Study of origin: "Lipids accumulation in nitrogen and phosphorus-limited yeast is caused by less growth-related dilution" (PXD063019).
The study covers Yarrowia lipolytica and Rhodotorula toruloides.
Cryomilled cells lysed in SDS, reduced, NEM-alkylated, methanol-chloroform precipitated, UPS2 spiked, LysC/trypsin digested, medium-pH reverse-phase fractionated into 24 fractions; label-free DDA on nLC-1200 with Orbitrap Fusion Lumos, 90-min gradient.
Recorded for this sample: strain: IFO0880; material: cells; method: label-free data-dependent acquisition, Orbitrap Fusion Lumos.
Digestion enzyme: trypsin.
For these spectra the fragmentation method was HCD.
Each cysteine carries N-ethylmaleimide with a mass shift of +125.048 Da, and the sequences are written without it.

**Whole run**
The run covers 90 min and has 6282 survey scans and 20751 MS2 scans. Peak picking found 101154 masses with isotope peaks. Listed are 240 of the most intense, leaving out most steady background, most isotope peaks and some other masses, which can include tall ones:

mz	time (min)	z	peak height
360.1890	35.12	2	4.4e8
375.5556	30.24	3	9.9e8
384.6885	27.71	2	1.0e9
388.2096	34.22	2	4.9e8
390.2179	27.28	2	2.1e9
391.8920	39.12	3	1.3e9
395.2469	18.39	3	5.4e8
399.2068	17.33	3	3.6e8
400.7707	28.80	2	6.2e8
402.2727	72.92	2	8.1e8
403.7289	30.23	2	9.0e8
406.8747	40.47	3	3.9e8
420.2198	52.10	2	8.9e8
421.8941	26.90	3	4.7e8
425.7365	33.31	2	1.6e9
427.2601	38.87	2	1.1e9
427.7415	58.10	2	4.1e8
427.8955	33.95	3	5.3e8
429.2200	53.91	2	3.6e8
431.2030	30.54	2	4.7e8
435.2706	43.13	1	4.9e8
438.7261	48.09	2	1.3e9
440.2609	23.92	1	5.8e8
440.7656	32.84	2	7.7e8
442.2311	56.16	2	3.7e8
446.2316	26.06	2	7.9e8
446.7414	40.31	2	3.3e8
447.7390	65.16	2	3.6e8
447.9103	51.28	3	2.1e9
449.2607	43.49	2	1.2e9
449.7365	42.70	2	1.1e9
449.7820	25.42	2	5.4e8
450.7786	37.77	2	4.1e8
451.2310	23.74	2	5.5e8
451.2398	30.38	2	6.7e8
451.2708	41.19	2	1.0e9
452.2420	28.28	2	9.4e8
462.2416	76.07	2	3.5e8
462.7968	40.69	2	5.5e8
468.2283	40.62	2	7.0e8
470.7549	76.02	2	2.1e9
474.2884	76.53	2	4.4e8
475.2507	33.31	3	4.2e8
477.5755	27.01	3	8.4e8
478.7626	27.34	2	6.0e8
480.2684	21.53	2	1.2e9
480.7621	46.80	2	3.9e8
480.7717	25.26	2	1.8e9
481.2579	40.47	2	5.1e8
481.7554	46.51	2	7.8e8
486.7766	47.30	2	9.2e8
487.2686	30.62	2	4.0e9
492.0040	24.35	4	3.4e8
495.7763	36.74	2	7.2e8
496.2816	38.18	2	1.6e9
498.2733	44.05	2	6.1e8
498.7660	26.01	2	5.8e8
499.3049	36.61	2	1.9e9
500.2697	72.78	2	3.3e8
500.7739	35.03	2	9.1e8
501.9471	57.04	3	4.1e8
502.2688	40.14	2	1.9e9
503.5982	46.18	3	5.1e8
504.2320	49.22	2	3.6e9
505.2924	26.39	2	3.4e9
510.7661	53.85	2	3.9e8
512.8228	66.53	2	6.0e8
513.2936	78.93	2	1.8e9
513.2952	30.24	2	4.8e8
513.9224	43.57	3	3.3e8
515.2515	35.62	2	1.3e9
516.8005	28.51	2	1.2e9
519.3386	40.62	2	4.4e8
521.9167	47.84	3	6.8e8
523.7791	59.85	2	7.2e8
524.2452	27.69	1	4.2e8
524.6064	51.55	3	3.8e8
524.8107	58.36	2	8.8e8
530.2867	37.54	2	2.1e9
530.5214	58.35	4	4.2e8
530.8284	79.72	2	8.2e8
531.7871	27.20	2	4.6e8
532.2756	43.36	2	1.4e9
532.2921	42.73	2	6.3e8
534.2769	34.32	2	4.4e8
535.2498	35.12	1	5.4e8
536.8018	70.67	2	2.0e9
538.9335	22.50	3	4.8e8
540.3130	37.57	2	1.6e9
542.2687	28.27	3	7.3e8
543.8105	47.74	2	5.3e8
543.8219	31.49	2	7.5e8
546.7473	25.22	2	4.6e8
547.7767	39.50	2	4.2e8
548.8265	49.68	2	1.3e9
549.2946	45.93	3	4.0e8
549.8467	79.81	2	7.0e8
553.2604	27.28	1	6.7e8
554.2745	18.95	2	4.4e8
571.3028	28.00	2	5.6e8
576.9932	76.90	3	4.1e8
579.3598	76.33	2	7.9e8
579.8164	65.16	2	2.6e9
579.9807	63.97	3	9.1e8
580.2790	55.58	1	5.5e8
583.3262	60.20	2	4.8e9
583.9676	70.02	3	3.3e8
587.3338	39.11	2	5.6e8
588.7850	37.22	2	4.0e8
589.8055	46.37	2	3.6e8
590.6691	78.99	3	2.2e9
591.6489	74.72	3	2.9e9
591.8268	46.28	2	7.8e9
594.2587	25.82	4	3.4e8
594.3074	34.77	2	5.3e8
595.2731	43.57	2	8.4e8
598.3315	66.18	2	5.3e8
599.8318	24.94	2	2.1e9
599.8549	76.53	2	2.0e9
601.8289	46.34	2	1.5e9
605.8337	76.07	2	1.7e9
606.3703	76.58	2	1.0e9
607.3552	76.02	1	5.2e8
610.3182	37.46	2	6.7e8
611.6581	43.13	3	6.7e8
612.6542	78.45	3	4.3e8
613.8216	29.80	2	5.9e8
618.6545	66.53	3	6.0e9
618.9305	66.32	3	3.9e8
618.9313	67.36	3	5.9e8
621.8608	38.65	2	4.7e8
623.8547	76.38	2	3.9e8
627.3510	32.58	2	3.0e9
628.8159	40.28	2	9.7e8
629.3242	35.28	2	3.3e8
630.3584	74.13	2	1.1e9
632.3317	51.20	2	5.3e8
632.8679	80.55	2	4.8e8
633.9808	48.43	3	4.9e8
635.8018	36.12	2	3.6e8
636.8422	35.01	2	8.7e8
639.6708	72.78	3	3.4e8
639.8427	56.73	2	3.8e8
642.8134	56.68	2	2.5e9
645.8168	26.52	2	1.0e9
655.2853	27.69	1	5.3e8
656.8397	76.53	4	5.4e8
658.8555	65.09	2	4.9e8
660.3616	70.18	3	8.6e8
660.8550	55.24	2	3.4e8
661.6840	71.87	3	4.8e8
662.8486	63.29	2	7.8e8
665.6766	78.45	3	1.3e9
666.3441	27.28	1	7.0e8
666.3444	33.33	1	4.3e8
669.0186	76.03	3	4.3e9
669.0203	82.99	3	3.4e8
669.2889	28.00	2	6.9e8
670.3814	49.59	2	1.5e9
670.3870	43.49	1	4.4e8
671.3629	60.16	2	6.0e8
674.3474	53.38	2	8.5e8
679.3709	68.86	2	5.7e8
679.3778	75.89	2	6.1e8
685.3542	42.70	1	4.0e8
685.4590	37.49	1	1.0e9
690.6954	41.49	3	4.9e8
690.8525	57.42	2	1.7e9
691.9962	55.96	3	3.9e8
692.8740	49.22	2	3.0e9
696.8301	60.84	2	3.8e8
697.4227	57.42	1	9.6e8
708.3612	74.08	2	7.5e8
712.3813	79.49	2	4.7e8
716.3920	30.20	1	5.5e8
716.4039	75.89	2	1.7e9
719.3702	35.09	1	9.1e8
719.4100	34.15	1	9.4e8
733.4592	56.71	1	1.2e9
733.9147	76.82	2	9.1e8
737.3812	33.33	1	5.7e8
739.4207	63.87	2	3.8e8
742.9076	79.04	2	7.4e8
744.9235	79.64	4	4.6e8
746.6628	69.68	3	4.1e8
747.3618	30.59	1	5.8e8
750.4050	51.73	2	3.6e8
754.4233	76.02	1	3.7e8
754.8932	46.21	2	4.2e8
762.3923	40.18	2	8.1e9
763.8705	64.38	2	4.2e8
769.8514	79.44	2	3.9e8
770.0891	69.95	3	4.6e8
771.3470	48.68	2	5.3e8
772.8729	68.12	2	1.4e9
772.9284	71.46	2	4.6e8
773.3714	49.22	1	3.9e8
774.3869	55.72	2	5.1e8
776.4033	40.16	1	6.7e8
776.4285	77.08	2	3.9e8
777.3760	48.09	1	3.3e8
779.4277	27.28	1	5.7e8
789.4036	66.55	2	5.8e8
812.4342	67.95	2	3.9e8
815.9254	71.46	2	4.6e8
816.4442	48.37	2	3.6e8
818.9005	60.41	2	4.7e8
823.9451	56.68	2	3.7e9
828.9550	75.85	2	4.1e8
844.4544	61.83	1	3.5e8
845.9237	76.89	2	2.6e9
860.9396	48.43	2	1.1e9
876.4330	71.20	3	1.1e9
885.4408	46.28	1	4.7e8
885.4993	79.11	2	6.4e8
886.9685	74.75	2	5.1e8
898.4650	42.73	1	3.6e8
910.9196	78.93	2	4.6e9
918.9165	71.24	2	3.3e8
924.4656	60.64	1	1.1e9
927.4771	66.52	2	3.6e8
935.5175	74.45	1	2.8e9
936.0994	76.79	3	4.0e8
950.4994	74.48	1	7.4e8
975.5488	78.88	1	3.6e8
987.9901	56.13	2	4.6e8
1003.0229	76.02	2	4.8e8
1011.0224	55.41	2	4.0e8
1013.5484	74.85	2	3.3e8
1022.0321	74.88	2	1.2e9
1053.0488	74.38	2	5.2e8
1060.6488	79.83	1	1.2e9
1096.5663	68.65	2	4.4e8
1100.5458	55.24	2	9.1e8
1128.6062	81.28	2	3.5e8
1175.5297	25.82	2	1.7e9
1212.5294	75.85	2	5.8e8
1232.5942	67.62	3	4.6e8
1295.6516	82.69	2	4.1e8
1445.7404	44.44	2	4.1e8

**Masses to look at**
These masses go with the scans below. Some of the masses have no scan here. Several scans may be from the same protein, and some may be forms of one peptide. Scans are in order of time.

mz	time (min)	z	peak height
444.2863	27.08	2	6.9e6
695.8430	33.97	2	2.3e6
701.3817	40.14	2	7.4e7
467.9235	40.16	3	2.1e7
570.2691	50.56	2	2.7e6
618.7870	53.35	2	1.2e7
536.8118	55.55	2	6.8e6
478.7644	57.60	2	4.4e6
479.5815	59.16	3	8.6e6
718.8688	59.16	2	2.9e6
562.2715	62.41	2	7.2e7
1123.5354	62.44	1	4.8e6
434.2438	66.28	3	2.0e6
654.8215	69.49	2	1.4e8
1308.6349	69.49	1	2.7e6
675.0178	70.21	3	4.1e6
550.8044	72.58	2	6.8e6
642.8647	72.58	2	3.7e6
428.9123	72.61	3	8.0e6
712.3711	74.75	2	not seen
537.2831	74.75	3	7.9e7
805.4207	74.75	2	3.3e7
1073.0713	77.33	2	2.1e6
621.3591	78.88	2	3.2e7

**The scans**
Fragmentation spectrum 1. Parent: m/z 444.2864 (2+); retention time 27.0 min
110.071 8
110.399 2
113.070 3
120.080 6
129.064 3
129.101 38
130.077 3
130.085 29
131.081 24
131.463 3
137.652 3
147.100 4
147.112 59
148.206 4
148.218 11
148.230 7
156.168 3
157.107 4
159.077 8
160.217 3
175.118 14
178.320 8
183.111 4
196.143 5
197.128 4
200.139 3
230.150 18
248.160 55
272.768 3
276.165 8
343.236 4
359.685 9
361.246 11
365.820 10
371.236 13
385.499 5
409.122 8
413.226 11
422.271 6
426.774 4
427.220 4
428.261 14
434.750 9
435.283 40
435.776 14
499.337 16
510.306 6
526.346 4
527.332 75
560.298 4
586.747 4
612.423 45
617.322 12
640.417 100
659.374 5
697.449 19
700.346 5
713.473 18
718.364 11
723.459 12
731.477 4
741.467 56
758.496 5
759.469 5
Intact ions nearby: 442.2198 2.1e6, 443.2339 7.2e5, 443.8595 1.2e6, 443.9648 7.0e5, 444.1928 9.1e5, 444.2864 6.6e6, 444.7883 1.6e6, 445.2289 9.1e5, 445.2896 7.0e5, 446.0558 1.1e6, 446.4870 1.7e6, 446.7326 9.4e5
Top hit: RTIGVLTK
How sure: 85%
Other possibilities: anything else (15%)
Ion assignments: 147.112 is y1 | 248.160 is y2 | 361.246 is y3 | 731.477 is y7 | 371.236 is b3 | 428.261 is b4 | 527.332 is b5 | 640.417 is b6 | 741.467 is b7 | 129.101 is y1-H2O | 130.085 is y1-NH3 | 230.150 is y2-H2O | 343.236 is y3-H2O | 510.306 is b5-NH3 | 723.459 is b7-H2O | 499.337 is a5 | 612.423 is a6 | 713.473 is a7 | 435.283 is prec-H2O++ | 435.776 is prec-NH3++

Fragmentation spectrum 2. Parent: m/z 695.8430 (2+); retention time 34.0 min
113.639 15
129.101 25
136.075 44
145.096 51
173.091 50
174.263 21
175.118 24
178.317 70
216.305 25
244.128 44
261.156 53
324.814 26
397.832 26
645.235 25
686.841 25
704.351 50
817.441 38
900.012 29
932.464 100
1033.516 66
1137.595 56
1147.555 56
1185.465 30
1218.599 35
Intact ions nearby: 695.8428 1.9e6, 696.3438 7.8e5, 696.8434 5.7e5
Top hit: TAANTDLANSDGLK
How sure: 90%
Other possibilities: nothing close
Ion assignments: 704.351 is y7 | 817.441 is y8 | 932.464 is y9 | 1033.516 is y10 | 1147.555 is y11 | 1218.599 is y12 | 173.091 is b2 | 244.128 is b3 | 129.101 is y1-H2O | 145.096 is a2 | 686.841 is prec-H2O++

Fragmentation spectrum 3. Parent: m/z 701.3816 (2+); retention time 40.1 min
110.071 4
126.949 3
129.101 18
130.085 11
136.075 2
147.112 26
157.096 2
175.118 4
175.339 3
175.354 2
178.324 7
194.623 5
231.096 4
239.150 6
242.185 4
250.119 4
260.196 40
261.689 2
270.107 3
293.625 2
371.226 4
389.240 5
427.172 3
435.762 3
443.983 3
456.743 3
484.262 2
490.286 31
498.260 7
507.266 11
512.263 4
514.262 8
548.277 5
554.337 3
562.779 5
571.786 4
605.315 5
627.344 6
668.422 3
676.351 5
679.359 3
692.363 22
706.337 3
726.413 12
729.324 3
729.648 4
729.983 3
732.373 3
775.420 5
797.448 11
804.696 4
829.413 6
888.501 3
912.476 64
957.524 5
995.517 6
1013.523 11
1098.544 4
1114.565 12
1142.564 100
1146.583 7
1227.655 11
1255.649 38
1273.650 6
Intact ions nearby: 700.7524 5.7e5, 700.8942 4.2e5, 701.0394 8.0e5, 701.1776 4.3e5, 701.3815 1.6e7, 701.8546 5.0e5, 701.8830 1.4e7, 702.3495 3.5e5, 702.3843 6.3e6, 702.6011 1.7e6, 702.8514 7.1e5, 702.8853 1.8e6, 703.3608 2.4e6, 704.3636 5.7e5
Top hit: VREEIVADTELK
How sure: 99%
Other possibilities: nothing close
Ion assignments: 147.112 is y1 | 260.196 is y2 | 389.240 is y3 | 490.286 is y4 | 605.315 is y5 | 676.351 is y6 | 775.420 is y7 | 888.501 is y8 | 1146.583 is y10 | 514.262 is b4 | 627.344 is b5 | 726.413 is b6 | 797.448 is b7 | 912.476 is b8 | 456.743 is b8++ | 1013.523 is b9 | 507.266 is b9++ | 1142.564 is b10 | 571.786 is b10++ | 1255.649 is b11 | 129.101 is y1-H2O | 130.085 is y1-NH3 | 242.185 is y2-H2O | 371.226 is y3-H2O | 239.150 is b2-NH3 | 995.517 is b9-H2O | 498.260 is b9-H2O++ | 562.779 is b10-H2O++ | 1114.565 is a10 | 1227.655 is a11 | 231.096 is int(TE)

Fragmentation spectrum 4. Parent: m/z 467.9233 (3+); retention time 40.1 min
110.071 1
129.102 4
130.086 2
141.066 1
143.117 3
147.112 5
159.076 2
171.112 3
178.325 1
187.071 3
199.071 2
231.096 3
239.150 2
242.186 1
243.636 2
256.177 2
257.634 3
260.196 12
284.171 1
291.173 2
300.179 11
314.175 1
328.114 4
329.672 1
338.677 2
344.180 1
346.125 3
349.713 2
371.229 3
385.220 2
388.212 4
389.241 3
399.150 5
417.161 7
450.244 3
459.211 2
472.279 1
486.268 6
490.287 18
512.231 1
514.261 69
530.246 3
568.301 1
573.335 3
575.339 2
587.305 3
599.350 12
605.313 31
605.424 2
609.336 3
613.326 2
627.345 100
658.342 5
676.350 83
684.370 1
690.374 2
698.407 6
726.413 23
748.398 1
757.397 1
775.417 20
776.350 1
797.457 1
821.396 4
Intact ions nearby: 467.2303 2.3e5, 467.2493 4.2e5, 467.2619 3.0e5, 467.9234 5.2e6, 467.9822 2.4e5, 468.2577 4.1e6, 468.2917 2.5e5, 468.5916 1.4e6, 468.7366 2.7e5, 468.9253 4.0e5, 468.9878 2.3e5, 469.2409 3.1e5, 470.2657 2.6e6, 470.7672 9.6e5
Same neutral mass as scan 3, at another charge and at about the same time. Shared peaks include that scan's b7, y1, y2, y3, y4, y5, y6 and y7.
Top hit: VREEIVADTELK
How sure: 99%
Other possibilities: nothing close
Ion assignments: 147.112 is y1 | 260.196 is y2 | 389.241 is y3 | 490.287 is y4 | 605.313 is y5 | 676.350 is y6 | 338.677 is y6++ | 775.417 is y7 | 388.212 is y7++ | 256.177 is b2 | 385.220 is b3 | 514.261 is b4 | 257.634 is b4++ | 627.345 is b5 | 314.175 is b5++ | 726.413 is b6 | 797.457 is b7 | 129.102 is y1-H2O | 130.086 is y1-NH3 | 242.186 is y2-H2O | 371.229 is y3-H2O | 472.279 is y4-H2O | 587.305 is y5-H2O | 658.342 is y6-H2O | 329.672 is y6-H2O++ | 239.150 is b2-NH3 | 609.336 is b5-H2O | 486.268 is a4 | 599.350 is a5 | 143.117 is int(VA-CO) | 159.076 is int(AD-CO) | 171.112 is int(VA) | 187.071 is int(AD) | 231.096 is int(TE) | 328.114 is int(DTE-H2O) | 344.180 is int(TEL) | 346.125 is int(DTE) | 417.161 is int(ADTE) | 459.211 is int(DTEL)

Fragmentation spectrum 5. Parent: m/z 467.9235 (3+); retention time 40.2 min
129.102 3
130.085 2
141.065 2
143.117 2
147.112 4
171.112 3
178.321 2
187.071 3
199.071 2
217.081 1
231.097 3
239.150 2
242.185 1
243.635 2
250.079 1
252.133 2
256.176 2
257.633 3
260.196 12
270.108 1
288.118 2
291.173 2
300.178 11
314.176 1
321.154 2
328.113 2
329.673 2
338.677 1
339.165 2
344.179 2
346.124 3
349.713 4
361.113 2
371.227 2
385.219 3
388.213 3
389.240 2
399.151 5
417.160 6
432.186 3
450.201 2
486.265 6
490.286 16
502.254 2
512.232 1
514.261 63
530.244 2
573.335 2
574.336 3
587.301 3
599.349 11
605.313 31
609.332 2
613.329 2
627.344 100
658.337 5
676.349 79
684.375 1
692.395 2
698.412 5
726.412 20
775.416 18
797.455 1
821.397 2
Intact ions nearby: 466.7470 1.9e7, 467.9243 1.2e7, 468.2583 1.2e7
The same neutral mass as scan 3, in a different charge state and at about the same time. Recurring here: that scan's b7, y1, y2, y3, y4, y5, y6 and y7.
Top hit: VREEIVADTELK
How sure: 99%
Other possibilities: nothing close
Ion assignments: 147.112 is y1 | 260.196 is y2 | 389.240 is y3 | 490.286 is y4 | 605.313 is y5 | 676.349 is y6 | 338.677 is y6++ | 775.416 is y7 | 388.213 is y7++ | 256.176 is b2 | 385.219 is b3 | 514.261 is b4 | 257.633 is b4++ | 627.344 is b5 | 314.176 is b5++ | 726.412 is b6 | 797.455 is b7 | 129.102 is y1-H2O | 130.085 is y1-NH3 | 242.185 is y2-H2O | 371.227 is y3-H2O | 587.301 is y5-H2O | 658.337 is y6-H2O | 329.673 is y6-H2O++ | 239.150 is b2-NH3 | 609.332 is b5-H2O | 486.265 is a4 | 599.349 is a5 | 143.117 is int(VA-CO) | 171.112 is int(VA) | 187.071 is int(AD) | 199.071 is int(DT-H2O) | 217.081 is int(DT) | 231.097 is int(TE) | 270.108 is int(ADT-H2O) | 288.118 is int(ADT) | 328.113 is int(DTE-H2O) | 344.179 is int(TEL) | 346.124 is int(DTE) | 417.160 is int(ADTE)

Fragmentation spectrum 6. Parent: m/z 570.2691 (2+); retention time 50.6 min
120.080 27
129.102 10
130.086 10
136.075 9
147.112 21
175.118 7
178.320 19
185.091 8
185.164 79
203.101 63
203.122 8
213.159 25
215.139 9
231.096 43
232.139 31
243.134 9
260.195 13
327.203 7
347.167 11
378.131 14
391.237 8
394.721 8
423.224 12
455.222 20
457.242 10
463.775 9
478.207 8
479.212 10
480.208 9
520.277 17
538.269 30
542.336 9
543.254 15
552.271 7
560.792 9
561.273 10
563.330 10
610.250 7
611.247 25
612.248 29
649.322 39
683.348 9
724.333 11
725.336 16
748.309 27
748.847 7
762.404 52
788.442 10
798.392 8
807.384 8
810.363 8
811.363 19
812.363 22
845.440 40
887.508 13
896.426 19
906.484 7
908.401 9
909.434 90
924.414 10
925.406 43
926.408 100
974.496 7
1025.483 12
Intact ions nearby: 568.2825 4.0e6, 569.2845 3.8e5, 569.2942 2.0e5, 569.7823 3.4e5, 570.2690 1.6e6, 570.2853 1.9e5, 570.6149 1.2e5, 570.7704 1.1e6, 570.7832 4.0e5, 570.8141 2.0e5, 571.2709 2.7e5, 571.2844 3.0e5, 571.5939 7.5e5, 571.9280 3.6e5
Top hit: TEM(ox)IEEMLK
How sure: 99%
Other possibilities: nothing close
Ion assignments: 147.112 is y1 | 260.195 is y2 | 391.237 is y3 | 520.277 is y4 | 649.322 is y5 | 762.404 is y6 | 909.434 is y7 | 455.222 is y7++ | 231.096 is b2 | 378.131 is b3 | 129.102 is y1-H2O | 130.086 is y1-NH3 | 845.440 is y7-CH4SO | 423.224 is y7-CH4SO++ | 203.101 is a2 | 538.269 is prec-CH4SO++

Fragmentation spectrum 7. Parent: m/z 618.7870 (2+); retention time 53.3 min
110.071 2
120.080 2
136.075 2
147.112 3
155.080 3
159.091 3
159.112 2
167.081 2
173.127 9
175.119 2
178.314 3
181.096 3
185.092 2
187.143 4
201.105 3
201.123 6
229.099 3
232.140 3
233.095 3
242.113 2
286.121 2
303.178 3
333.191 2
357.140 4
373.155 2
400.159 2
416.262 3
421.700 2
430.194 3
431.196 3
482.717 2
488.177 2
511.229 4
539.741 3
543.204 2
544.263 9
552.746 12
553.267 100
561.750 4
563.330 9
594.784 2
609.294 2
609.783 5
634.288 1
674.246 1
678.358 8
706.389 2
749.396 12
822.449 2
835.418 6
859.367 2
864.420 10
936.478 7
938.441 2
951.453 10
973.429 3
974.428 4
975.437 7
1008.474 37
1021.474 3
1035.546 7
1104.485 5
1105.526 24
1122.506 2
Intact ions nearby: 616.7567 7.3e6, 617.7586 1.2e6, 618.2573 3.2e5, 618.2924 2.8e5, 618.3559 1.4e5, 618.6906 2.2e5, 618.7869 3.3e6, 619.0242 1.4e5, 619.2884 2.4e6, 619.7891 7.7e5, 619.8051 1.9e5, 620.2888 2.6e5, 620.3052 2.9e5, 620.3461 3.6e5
Top hit: MPGSDADFLAGR
How sure: 99%
Other possibilities: nothing close
Ion assignments: 175.119 is y1 | 232.140 is y2 | 303.178 is y3 | 416.262 is y4 | 563.330 is y5 | 678.358 is y6 | 749.396 is y7 | 864.420 is y8 | 951.453 is y9 | 1008.474 is y10 | 1105.526 is y11 | 553.267 is y11++ | 229.099 is b2 | 286.121 is b3 | 373.155 is b4 | 488.177 is b5 | 674.246 is b7 | 544.263 is y11-H2O++ | 201.105 is a2 | 609.783 is prec-H2O++ | 155.080 is int(PG) | 242.113 is int(PGS) | 357.140 is int(PGSD) | 543.204 is int(PGSDAD) | 120.080 is immonium F

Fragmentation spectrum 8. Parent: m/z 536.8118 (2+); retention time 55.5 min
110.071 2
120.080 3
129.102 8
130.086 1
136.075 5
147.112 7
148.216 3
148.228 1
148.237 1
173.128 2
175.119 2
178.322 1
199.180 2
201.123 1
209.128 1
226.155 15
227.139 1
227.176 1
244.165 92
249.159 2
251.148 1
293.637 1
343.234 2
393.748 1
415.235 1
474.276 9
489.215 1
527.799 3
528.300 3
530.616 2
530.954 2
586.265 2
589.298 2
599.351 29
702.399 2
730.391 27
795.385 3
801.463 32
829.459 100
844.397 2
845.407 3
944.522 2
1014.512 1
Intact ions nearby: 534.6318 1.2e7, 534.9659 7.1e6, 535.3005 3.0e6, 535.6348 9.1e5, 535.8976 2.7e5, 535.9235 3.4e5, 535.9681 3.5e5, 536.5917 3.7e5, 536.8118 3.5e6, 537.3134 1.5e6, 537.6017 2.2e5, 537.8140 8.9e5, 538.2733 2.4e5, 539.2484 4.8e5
Top hit: RTLIDMVPK
How sure: 99%
Other possibilities: nothing close
Ion assignments: 147.112 is y1 | 244.165 is y2 | 343.234 is y3 | 474.276 is y4 | 589.298 is y5 | 599.351 is b5 | 730.391 is b6 | 829.459 is b7 | 415.235 is b7++ | 129.102 is y1-H2O | 130.086 is y1-NH3 | 226.155 is y2-H2O | 227.139 is y2-NH3 | 702.399 is a6 | 801.463 is a7 | 528.300 is prec-NH3++ | 199.180 is int(LI-CO) | 227.176 is int(LI)

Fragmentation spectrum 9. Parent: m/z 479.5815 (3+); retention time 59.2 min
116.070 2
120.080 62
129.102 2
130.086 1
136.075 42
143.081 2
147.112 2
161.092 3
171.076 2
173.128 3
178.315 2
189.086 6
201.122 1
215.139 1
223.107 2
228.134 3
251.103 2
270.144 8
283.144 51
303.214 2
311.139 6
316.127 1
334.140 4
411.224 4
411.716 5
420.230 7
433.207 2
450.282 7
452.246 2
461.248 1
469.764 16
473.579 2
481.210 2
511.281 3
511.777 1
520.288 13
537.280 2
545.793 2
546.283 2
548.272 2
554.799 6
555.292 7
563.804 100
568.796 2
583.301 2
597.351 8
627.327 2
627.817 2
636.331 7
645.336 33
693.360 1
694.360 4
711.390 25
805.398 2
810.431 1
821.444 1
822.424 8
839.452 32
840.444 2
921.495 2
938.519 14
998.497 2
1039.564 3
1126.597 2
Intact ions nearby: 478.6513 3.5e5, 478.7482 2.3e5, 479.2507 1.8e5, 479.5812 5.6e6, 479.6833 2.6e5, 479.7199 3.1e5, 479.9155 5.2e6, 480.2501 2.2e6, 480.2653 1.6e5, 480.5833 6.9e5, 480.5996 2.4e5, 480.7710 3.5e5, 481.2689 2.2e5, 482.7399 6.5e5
Top hit: FYSTVQNFFRK
How sure: 99%
Other possibilities: nothing close
Ion assignments: 147.112 is y1 | 303.214 is y2 | 450.282 is y3 | 597.351 is y4 | 711.390 is y5 | 839.452 is y6 | 420.230 is y6++ | 938.519 is y7 | 469.764 is y7++ | 1039.564 is y8 | 520.288 is y8++ | 1126.597 is y9 | 563.804 is y9++ | 645.336 is y10++ | 311.139 is b2 | 129.102 is y1-H2O | 130.086 is y1-NH3 | 694.360 is y5-NH3 | 822.424 is y6-NH3 | 411.716 is y6-NH3++ | 921.495 is y7-NH3 | 461.248 is y7-NH3++ | 511.281 is y8-H2O++ | 511.777 is y8-NH3++ | 554.799 is y9-H2O++ | 555.292 is y9-NH3++ | 636.331 is y10-H2O++ | 481.210 is b4-H2O | 283.144 is a2 | 473.579 is prec-H2O+++ | 161.092 is int(ST-CO) | 171.076 is int(ST-H2O) | 173.128 is int(TV-CO) | 189.086 is int(ST) | 201.122 is int(TV) | 223.107 is int(YS-CO) | 228.134 is int(VQ) | 251.103 is int(YS) | 120.080 is immonium F | 136.075 is immonium Y

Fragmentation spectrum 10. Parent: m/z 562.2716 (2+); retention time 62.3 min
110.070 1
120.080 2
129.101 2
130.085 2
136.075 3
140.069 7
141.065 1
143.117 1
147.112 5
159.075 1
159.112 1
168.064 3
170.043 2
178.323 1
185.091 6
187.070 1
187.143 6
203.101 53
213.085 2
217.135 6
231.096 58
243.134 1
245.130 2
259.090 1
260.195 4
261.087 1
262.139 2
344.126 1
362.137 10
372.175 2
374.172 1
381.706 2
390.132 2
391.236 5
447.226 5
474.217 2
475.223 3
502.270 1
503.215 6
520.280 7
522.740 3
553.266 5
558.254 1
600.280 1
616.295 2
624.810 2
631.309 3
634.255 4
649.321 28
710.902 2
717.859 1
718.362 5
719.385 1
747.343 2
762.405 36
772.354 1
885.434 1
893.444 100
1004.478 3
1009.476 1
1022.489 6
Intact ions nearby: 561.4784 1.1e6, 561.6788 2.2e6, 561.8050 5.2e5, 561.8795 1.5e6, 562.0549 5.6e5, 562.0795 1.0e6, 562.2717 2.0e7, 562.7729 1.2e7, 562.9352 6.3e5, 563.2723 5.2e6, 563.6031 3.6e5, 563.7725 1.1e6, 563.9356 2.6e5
Relative to scan 6, this peptide measures about 15.99 Da lighter. The peaks in common include that scan's b2, y1, y2, y3, y4, y5 and y6. Moved by the same mass, divided by the ion's charge: scan 6's b3 to 362.137, y7 to 893.444, y7++ to 447.226.
Top hit: TEMIEEMLK
How sure: 99%
Other possibilities: nothing close
Ion assignments: 147.112 is y1 | 260.195 is y2 | 391.236 is y3 | 520.280 is y4 | 649.321 is y5 | 762.405 is y6 | 381.706 is y6++ | 893.444 is y7 | 447.226 is y7++ | 1022.489 is y8 | 231.096 is b2 | 362.137 is b3 | 475.223 is b4 | 129.101 is y1-H2O | 130.085 is y1-NH3 | 502.270 is y4-H2O | 631.309 is y5-H2O | 1004.478 is y8-H2O | 213.085 is b2-H2O | 344.126 is b3-H2O | 203.101 is a2 | 553.266 is prec-H2O++ | 217.135 is int(MI-CO) | 243.134 is int(IE) | 245.130 is int(MI) | 259.090 is int(EE) | 261.087 is int(EM) | 372.175 is int(IEE) | 374.172 is int(EMI) | 390.132 is int(EEM) | 503.215 is int(EMIE)

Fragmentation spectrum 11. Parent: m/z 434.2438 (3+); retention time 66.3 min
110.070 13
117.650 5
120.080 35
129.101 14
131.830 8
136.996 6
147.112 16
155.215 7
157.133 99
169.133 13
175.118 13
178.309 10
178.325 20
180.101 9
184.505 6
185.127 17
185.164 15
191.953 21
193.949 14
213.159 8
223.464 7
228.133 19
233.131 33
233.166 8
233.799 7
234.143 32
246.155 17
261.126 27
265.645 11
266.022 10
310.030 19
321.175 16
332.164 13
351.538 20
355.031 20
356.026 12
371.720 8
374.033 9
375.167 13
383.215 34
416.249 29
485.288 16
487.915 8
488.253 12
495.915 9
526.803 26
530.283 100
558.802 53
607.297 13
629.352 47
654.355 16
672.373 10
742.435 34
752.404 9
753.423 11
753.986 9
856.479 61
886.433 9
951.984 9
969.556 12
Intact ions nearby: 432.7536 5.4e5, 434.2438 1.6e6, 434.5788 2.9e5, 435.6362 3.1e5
Top hit: AIM(ox)LNLVFHAR
How sure: 99%
Other possibilities: nothing close
Ion assignments: 175.118 is y1 | 246.155 is y2 | 383.215 is y3 | 530.283 is y4 | 265.645 is y4++ | 629.352 is y5 | 742.435 is y6 | 371.720 is y6++ | 856.479 is y7 | 969.556 is y8 | 485.288 is y8++ | 558.802 is y9++ | 185.127 is b2 | 332.164 is b3 | 672.373 is b6 | 526.803 is y9-CH4SO++ | 654.355 is b6-H2O | 753.423 is b7-H2O | 157.133 is a2 | 185.164 is int(LV-CO) | 213.159 is int(LV) | 228.133 is int(LN) | 233.131 is int(IM(ox)-CO) | 261.126 is int(IM(ox)) | 375.167 is int(M(ox)LN) | 488.253 is int(IM(ox)LN) | 110.070 is immonium H | 120.080 is immonium F

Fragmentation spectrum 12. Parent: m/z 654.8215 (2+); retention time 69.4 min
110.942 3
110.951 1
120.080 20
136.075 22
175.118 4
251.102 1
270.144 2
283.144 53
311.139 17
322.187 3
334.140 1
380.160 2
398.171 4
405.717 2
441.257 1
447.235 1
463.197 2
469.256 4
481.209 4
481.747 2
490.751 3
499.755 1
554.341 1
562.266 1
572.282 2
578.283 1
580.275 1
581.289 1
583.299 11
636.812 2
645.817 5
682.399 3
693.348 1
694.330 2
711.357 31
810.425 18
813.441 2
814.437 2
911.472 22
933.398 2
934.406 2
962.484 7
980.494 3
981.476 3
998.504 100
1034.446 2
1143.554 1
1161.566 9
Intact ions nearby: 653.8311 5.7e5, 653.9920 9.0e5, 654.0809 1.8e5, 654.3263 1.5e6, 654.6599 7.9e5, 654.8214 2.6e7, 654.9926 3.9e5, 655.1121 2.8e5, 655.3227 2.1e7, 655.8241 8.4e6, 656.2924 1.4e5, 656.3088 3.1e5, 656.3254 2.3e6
Against scan 9, this peptide measures about 128.09 Da lighter. Recurring here: scan 9's b2. Shifted by that mass: that scan's y2 to 175.118 (y1 here), y3 to 322.187 (y2 here), y4 to 469.256 (y3 here), y5 to 583.299 (y4 here), y6 to 711.357 (y5 here).
Top hit: FYSTVQNFFR
How sure: 99%
Other possibilities: nothing close
Ion assignments: 175.118 is y1 | 322.187 is y2 | 469.256 is y3 | 583.299 is y4 | 711.357 is y5 | 810.425 is y6 | 405.717 is y6++ | 911.472 is y7 | 998.504 is y8 | 499.755 is y8++ | 1161.566 is y9 | 581.289 is y9++ | 311.139 is b2 | 398.171 is b3 | 694.330 is y5-NH3 | 447.235 is y7-H2O++ | 980.494 is y8-H2O | 981.476 is y8-NH3 | 490.751 is y8-H2O++ | 1143.554 is y9-H2O | 572.282 is y9-H2O++ | 380.160 is b3-H2O | 481.209 is b4-H2O | 580.275 is b5-H2O | 283.144 is a2 | 645.817 is prec-H2O++ | 251.102 is int(YS) | 120.080 is immonium F | 136.075 is immonium Y

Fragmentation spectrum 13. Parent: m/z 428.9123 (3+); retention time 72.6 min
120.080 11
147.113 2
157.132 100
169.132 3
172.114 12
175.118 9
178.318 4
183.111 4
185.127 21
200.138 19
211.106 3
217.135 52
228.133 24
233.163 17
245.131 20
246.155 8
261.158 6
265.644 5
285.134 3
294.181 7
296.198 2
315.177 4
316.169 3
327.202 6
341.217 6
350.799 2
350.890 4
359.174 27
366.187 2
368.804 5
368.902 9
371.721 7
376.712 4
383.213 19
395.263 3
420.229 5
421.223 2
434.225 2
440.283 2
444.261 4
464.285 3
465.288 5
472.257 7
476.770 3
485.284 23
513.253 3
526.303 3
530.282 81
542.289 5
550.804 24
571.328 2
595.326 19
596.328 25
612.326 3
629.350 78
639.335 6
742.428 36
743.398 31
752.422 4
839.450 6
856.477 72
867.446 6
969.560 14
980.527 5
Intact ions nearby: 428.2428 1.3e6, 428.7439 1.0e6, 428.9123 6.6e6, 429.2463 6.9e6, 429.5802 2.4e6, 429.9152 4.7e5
Compared with scan 11, the neutral mass is about 15.99 Da lighter. The peaks in common include scan 11's y4, y4++, y5, y6, y6++, y7, y8 and y8++. Moved by the same mass, divided by the ion's charge: that scan's b3 to 316.169, y9++ to 550.804.
Top hit: AIMLNLVFHAR
How sure: 99%
Other possibilities: nothing close
Ion assignments: 175.118 is y1 | 246.155 is y2 | 383.213 is y3 | 530.282 is y4 | 265.644 is y4++ | 629.350 is y5 | 315.177 is y5++ | 742.428 is y6 | 371.721 is y6++ | 856.477 is y7 | 969.560 is y8 | 485.284 is y8++ | 550.804 is y9++ | 185.127 is b2 | 316.169 is b3 | 366.187 is y3-NH3 | 513.253 is y4-NH3 | 612.326 is y5-NH3 | 839.450 is y7-NH3 | 420.229 is y7-NH3++ | 476.770 is y8-NH3++ | 542.289 is y9-NH3++ | 157.132 is a2 | 200.138 is int(LN-CO) | 217.135 is int(IM-CO) | 228.133 is int(LN) | 245.131 is int(IM) | 285.134 is int(FH) | 327.202 is int(NLV) | 341.217 is int(LNL) | 359.174 is int(MLN) | 440.283 is int(LNLV) | 472.257 is int(IMLN) | 120.080 is immonium F

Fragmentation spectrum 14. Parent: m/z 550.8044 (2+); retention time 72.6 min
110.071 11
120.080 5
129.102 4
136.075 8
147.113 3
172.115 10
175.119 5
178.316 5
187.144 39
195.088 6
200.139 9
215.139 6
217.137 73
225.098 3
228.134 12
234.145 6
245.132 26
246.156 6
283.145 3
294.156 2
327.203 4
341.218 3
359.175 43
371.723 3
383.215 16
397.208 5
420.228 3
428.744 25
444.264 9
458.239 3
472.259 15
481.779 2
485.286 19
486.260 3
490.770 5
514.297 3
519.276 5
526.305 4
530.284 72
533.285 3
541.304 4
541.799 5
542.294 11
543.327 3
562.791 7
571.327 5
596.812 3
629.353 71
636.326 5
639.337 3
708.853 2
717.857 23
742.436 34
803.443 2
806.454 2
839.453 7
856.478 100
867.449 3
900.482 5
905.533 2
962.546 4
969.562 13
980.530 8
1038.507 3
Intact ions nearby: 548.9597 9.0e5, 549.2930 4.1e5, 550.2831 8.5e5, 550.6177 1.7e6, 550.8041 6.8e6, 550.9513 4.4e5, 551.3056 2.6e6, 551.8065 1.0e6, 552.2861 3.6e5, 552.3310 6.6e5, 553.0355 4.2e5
Compared with scan 13, this peptide measures about 184.12 Da lighter. The two peak together, so the shorter may have broken off the longer in the ion source. Recurring here: that scan's y3, y4, y5, y6, y6++, y7, y8 and y8++.
Top hit: MLNLVFHAR
How sure: 99%
Other possibilities: nothing close
Ion assignments: 175.119 is y1 | 246.156 is y2 | 383.215 is y3 | 530.284 is y4 | 629.353 is y5 | 742.436 is y6 | 371.723 is y6++ | 856.478 is y7 | 428.744 is y7++ | 969.562 is y8 | 485.286 is y8++ | 245.132 is b2 | 359.175 is b3 | 472.259 is b4 | 571.327 is b5 | 839.453 is y7-NH3 | 420.228 is y7-NH3++ | 217.137 is a2 | 444.264 is a4 | 541.799 is prec-H2O++ | 542.294 is prec-NH3++ | 200.139 is int(LN-CO) | 228.134 is int(LN) | 327.203 is int(NLV) | 341.218 is int(LNL) | 110.071 is immonium H | 120.080 is immonium F

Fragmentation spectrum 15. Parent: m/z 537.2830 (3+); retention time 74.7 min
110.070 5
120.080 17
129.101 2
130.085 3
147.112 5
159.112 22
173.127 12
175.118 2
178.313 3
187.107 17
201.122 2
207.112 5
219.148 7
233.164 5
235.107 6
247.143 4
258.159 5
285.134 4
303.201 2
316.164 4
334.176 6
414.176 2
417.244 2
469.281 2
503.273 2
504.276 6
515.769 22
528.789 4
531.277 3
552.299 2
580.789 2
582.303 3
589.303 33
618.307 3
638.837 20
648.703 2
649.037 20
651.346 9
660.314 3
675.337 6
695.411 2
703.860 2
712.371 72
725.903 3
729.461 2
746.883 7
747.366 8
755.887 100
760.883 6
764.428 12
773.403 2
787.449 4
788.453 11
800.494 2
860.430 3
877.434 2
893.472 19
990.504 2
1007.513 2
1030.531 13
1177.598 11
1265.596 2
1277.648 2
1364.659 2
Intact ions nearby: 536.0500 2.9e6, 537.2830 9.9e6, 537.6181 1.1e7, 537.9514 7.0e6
Top hit: VSFVFHELFSNGVK
How sure: 99%
Other possibilities: nothing close
Ion assignments: 147.112 is y1 | 303.201 is y3 | 417.244 is y4 | 504.276 is y5 | 651.346 is y6 | 764.428 is y7 | 893.472 is y8 | 1030.531 is y9 | 515.769 is y9++ | 1177.598 is y10 | 589.303 is y10++ | 638.837 is y11++ | 712.371 is y12++ | 755.887 is y13++ | 187.107 is b2 | 334.176 is b3 | 1364.659 is b12 | 129.101 is y1-H2O | 130.085 is y1-NH3 | 580.789 is y10-NH3++ | 703.860 is y12-NH3++ | 746.883 is y13-H2O++ | 316.164 is b3-H2O | 159.112 is a2 | 531.277 is prec-H2O+++ | 207.112 is int(SF-CO) | 219.148 is int(FV-CO) | 235.107 is int(SF) | 247.143 is int(FV) | 285.134 is int(FH) | 414.176 is int(FHE) | 110.070 is immonium H | 120.080 is immonium F

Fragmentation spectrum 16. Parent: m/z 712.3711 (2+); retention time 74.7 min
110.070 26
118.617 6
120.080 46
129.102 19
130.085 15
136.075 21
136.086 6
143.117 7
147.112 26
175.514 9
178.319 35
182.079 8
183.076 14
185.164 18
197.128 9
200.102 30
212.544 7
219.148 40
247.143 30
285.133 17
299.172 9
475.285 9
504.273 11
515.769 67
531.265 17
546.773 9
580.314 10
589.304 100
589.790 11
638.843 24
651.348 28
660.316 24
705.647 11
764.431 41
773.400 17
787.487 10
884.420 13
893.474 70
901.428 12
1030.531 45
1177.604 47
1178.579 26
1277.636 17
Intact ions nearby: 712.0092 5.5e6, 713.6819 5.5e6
Relative to scan 15, this peptide measures about 186.10 Da lighter. Shared peaks include that scan's y6, y7, y8, y9, y9++, y10, y10++ and y11++. Shifted by that mass: that scan's b12 to 1178.579 (b10 here).
Top hit: FVFHELFSNGVK
How sure: 99%
Other possibilities: nothing close
Ion assignments: 147.112 is y1 | 504.273 is y5 | 651.348 is y6 | 764.431 is y7 | 893.474 is y8 | 1030.531 is y9 | 515.769 is y9++ | 1177.604 is y10 | 589.304 is y10++ | 638.843 is y11++ | 247.143 is b2 | 531.265 is b4 | 660.316 is b5 | 773.400 is b6 | 1178.579 is b10 | 589.790 is b10++ | 1277.636 is b11 | 129.102 is y1-H2O | 130.085 is y1-NH3 | 219.148 is a2 | 285.133 is int(FH) | 110.070 is immonium H | 120.080 is immonium F

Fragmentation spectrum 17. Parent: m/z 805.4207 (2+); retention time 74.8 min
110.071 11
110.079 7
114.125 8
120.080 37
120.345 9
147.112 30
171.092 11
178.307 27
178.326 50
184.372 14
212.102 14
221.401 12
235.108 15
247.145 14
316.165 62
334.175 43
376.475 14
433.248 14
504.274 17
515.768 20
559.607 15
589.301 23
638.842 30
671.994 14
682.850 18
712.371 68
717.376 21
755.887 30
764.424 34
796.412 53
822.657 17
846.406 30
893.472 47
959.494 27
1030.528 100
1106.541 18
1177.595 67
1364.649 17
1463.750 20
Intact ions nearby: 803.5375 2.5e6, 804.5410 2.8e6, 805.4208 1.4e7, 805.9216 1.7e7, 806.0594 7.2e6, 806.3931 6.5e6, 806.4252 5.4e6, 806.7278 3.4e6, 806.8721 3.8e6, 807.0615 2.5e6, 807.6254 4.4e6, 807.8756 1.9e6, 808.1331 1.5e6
The same neutral mass as scan 15, in a different charge state and at about the same time. Shared peaks include that scan's y8, y9, y9++, y10, y10++, y11++, y12++ and y13++.
Top hit: VSFVFHELFSNGVK
How sure: 99%
Other possibilities: nothing close
Ion assignments: 147.112 is y1 | 504.274 is y5 | 764.424 is y7 | 893.472 is y8 | 1030.528 is y9 | 515.768 is y9++ | 1177.595 is y10 | 589.301 is y10++ | 638.842 is y11++ | 712.371 is y12++ | 755.887 is y13++ | 334.175 is b3 | 433.248 is b4 | 717.376 is b6 | 846.406 is b7 | 959.494 is b8 | 1364.649 is b12 | 1463.750 is b13 | 316.165 is b3-H2O | 796.412 is prec-H2O++ | 235.108 is int(SF) | 247.145 is int(FV) | 110.071 is immonium H | 120.080 is immonium F

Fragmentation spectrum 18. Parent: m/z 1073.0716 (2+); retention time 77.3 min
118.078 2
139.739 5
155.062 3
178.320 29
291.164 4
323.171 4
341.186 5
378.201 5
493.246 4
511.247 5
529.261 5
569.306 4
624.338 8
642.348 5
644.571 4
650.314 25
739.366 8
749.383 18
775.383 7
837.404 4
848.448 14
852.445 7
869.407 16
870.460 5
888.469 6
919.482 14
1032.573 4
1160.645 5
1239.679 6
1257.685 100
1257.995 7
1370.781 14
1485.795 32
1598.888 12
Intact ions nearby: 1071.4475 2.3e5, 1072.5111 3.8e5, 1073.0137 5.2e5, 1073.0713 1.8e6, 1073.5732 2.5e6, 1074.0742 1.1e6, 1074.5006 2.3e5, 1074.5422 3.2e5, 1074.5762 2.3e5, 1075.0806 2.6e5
Top hit: GLSTSTIDLPQIAVVGSQSSGK
How sure: 99%
Other possibilities: nothing close
Ion assignments: 291.164 is y3 | 378.201 is y4 | 650.314 is y7 | 749.383 is y8 | 848.448 is y9 | 919.482 is y10 | 1032.573 is y11 | 1160.645 is y12 | 1257.685 is y13 | 1370.781 is y14 | 1485.795 is y15 | 1598.888 is y16 | 775.383 is b8 | 888.469 is b9 | 1239.679 is y13-H2O | 341.186 is b4-H2O | 529.261 is b6-H2O | 642.348 is b7-H2O | 870.460 is b9-H2O

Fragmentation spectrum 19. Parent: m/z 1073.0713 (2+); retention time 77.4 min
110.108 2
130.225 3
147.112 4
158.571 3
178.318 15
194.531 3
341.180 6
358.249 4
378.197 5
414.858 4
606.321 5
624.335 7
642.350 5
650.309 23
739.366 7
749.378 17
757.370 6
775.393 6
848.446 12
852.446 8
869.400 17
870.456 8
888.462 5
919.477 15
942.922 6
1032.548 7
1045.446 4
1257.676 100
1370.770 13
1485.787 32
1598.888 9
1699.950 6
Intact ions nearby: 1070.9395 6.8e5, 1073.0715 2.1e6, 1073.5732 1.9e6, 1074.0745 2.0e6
Same precursor as scan 18 and at about the same time. Shared peaks include that scan's y7, y8, y9, y10, y13, y14, y15 and y16.
Top hit: GLSTSTIDLPQIAVVGSQSSGK
How sure: 99%
Other possibilities: nothing close
Ion assignments: 147.112 is y1 | 378.197 is y4 | 650.309 is y7 | 749.378 is y8 | 848.446 is y9 | 919.477 is y10 | 1032.548 is y11 | 1257.676 is y13 | 1370.770 is y14 | 1485.787 is y15 | 1598.888 is y16 | 1699.950 is y17 | 775.393 is b8 | 888.462 is b9 | 341.180 is b4-H2O | 642.350 is b7-H2O | 757.370 is b8-H2O | 870.456 is b9-H2O

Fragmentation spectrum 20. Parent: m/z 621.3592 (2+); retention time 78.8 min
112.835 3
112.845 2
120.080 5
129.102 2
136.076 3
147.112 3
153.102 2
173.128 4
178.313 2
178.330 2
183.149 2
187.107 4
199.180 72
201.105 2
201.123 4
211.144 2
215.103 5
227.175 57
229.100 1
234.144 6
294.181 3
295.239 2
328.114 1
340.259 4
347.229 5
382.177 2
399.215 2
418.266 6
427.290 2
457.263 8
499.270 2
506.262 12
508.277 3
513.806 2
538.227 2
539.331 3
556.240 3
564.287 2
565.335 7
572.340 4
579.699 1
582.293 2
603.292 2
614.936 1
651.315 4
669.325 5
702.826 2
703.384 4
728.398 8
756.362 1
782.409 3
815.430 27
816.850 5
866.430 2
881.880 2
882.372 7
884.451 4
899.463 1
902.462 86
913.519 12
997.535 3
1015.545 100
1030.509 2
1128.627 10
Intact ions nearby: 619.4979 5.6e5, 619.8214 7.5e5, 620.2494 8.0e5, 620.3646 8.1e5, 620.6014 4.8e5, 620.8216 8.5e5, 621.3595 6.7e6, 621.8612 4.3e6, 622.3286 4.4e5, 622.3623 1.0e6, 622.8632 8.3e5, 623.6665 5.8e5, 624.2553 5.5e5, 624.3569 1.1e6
Top hit: LLISSYFALSK
How sure: 99%
Other possibilities: nothing close
Ion assignments: 147.112 is y1 | 234.144 is y2 | 347.229 is y3 | 418.266 is y4 | 565.335 is y5 | 728.398 is y6 | 815.430 is y7 | 902.462 is y8 | 1015.545 is y9 | 508.277 is y9++ | 1128.627 is y10 | 227.175 is b2 | 340.259 is b3 | 427.290 is b4 | 129.102 is y1-H2O | 399.215 is y7-H2O++ | 884.451 is y8-H2O | 997.535 is y9-H2O | 499.270 is y9-H2O++ | 199.180 is a2 | 173.128 is int(IS-CO) | 201.123 is int(IS) | 382.177 is int(YFA) | 120.080 is immonium F | 136.076 is immonium Y

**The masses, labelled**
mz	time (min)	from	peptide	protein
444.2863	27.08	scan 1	RTIGVLTK	Vacuolar protein sorting-associated protein 1 (A0A0K3CH27)
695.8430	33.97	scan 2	TAANTDLANSDGLK	Vacuolar protein sorting-associated protein 1 (A0A0K3CH27)
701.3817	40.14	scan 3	VREEIVADTELK	Vacuolar protein sorting-associated protein 1 (A0A0K3CH27)
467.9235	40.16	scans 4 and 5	VREEIVADTELK	Vacuolar protein sorting-associated protein 1 (A0A0K3CH27)
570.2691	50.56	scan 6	TEM(ox)IEEMLK	Vacuolar protein sorting-associated protein 1 (A0A0K3CH27)
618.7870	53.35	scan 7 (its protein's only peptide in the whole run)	MPGSDADFLAGR	FGENESH: predicted gene_7.313 protein (A0A0K3CHG7) (rests on one peptide)
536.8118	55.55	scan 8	RTLIDMVPK	Vacuolar protein sorting-associated protein 1 (A0A0K3CH27)
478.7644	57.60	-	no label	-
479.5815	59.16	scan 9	FYSTVQNFFRK	Vacuolar protein sorting-associated protein 1 (A0A0K3CH27)
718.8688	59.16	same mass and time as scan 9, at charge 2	FYSTVQNFFRK	Vacuolar protein sorting-associated protein 1 (A0A0K3CH27)
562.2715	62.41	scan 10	TEMIEEMLK	Vacuolar protein sorting-associated protein 1 (A0A0K3CH27)
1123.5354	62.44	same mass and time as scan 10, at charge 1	TEMIEEMLK	Vacuolar protein sorting-associated protein 1 (A0A0K3CH27)
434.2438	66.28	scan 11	AIM(ox)LNLVFHAR	Vacuolar protein sorting-associated protein 1 (A0A0K3CH27)
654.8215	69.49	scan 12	FYSTVQNFFR	Vacuolar protein sorting-associated protein 1 (A0A0K3CH27)
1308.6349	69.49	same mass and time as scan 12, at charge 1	FYSTVQNFFR	Vacuolar protein sorting-associated protein 1 (A0A0K3CH27)
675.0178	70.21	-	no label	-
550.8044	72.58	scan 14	MLNLVFHAR	Vacuolar protein sorting-associated protein 1 (A0A0K3CH27)
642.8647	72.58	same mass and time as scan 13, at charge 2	AIMLNLVFHAR	Vacuolar protein sorting-associated protein 1 (A0A0K3CH27)
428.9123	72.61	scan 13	AIMLNLVFHAR	Vacuolar protein sorting-associated protein 1 (A0A0K3CH27)
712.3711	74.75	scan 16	FVFHELFSNGVK	Vacuolar protein sorting-associated protein 1 (A0A0K3CH27)
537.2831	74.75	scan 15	VSFVFHELFSNGVK	Vacuolar protein sorting-associated protein 1 (A0A0K3CH27)
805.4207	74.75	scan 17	VSFVFHELFSNGVK	Vacuolar protein sorting-associated protein 1 (A0A0K3CH27)
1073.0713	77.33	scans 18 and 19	GLSTSTIDLPQIAVVGSQSSGK	Vacuolar protein sorting-associated protein 1 (A0A0K3CH27)
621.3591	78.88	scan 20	LLISSYFALSK	Vacuolar protein sorting-associated protein 1 (A0A0K3CH27)

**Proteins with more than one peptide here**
- Scans 1, 2, 3, 4, 5, 6, 8, 9, 10, 11, 12, 13, 14, 15, 16, 17, 18, 19 and 20: 13 peptides of Vacuolar protein sorting-associated protein 1 (FGENESH: predicted gene_7.143, A0A0K3CH27). These scans cover residues 20-41, 119-130, 197-210, 221-228, 382-395, 479-489, 620-650 and 664-672 of its 702 residues.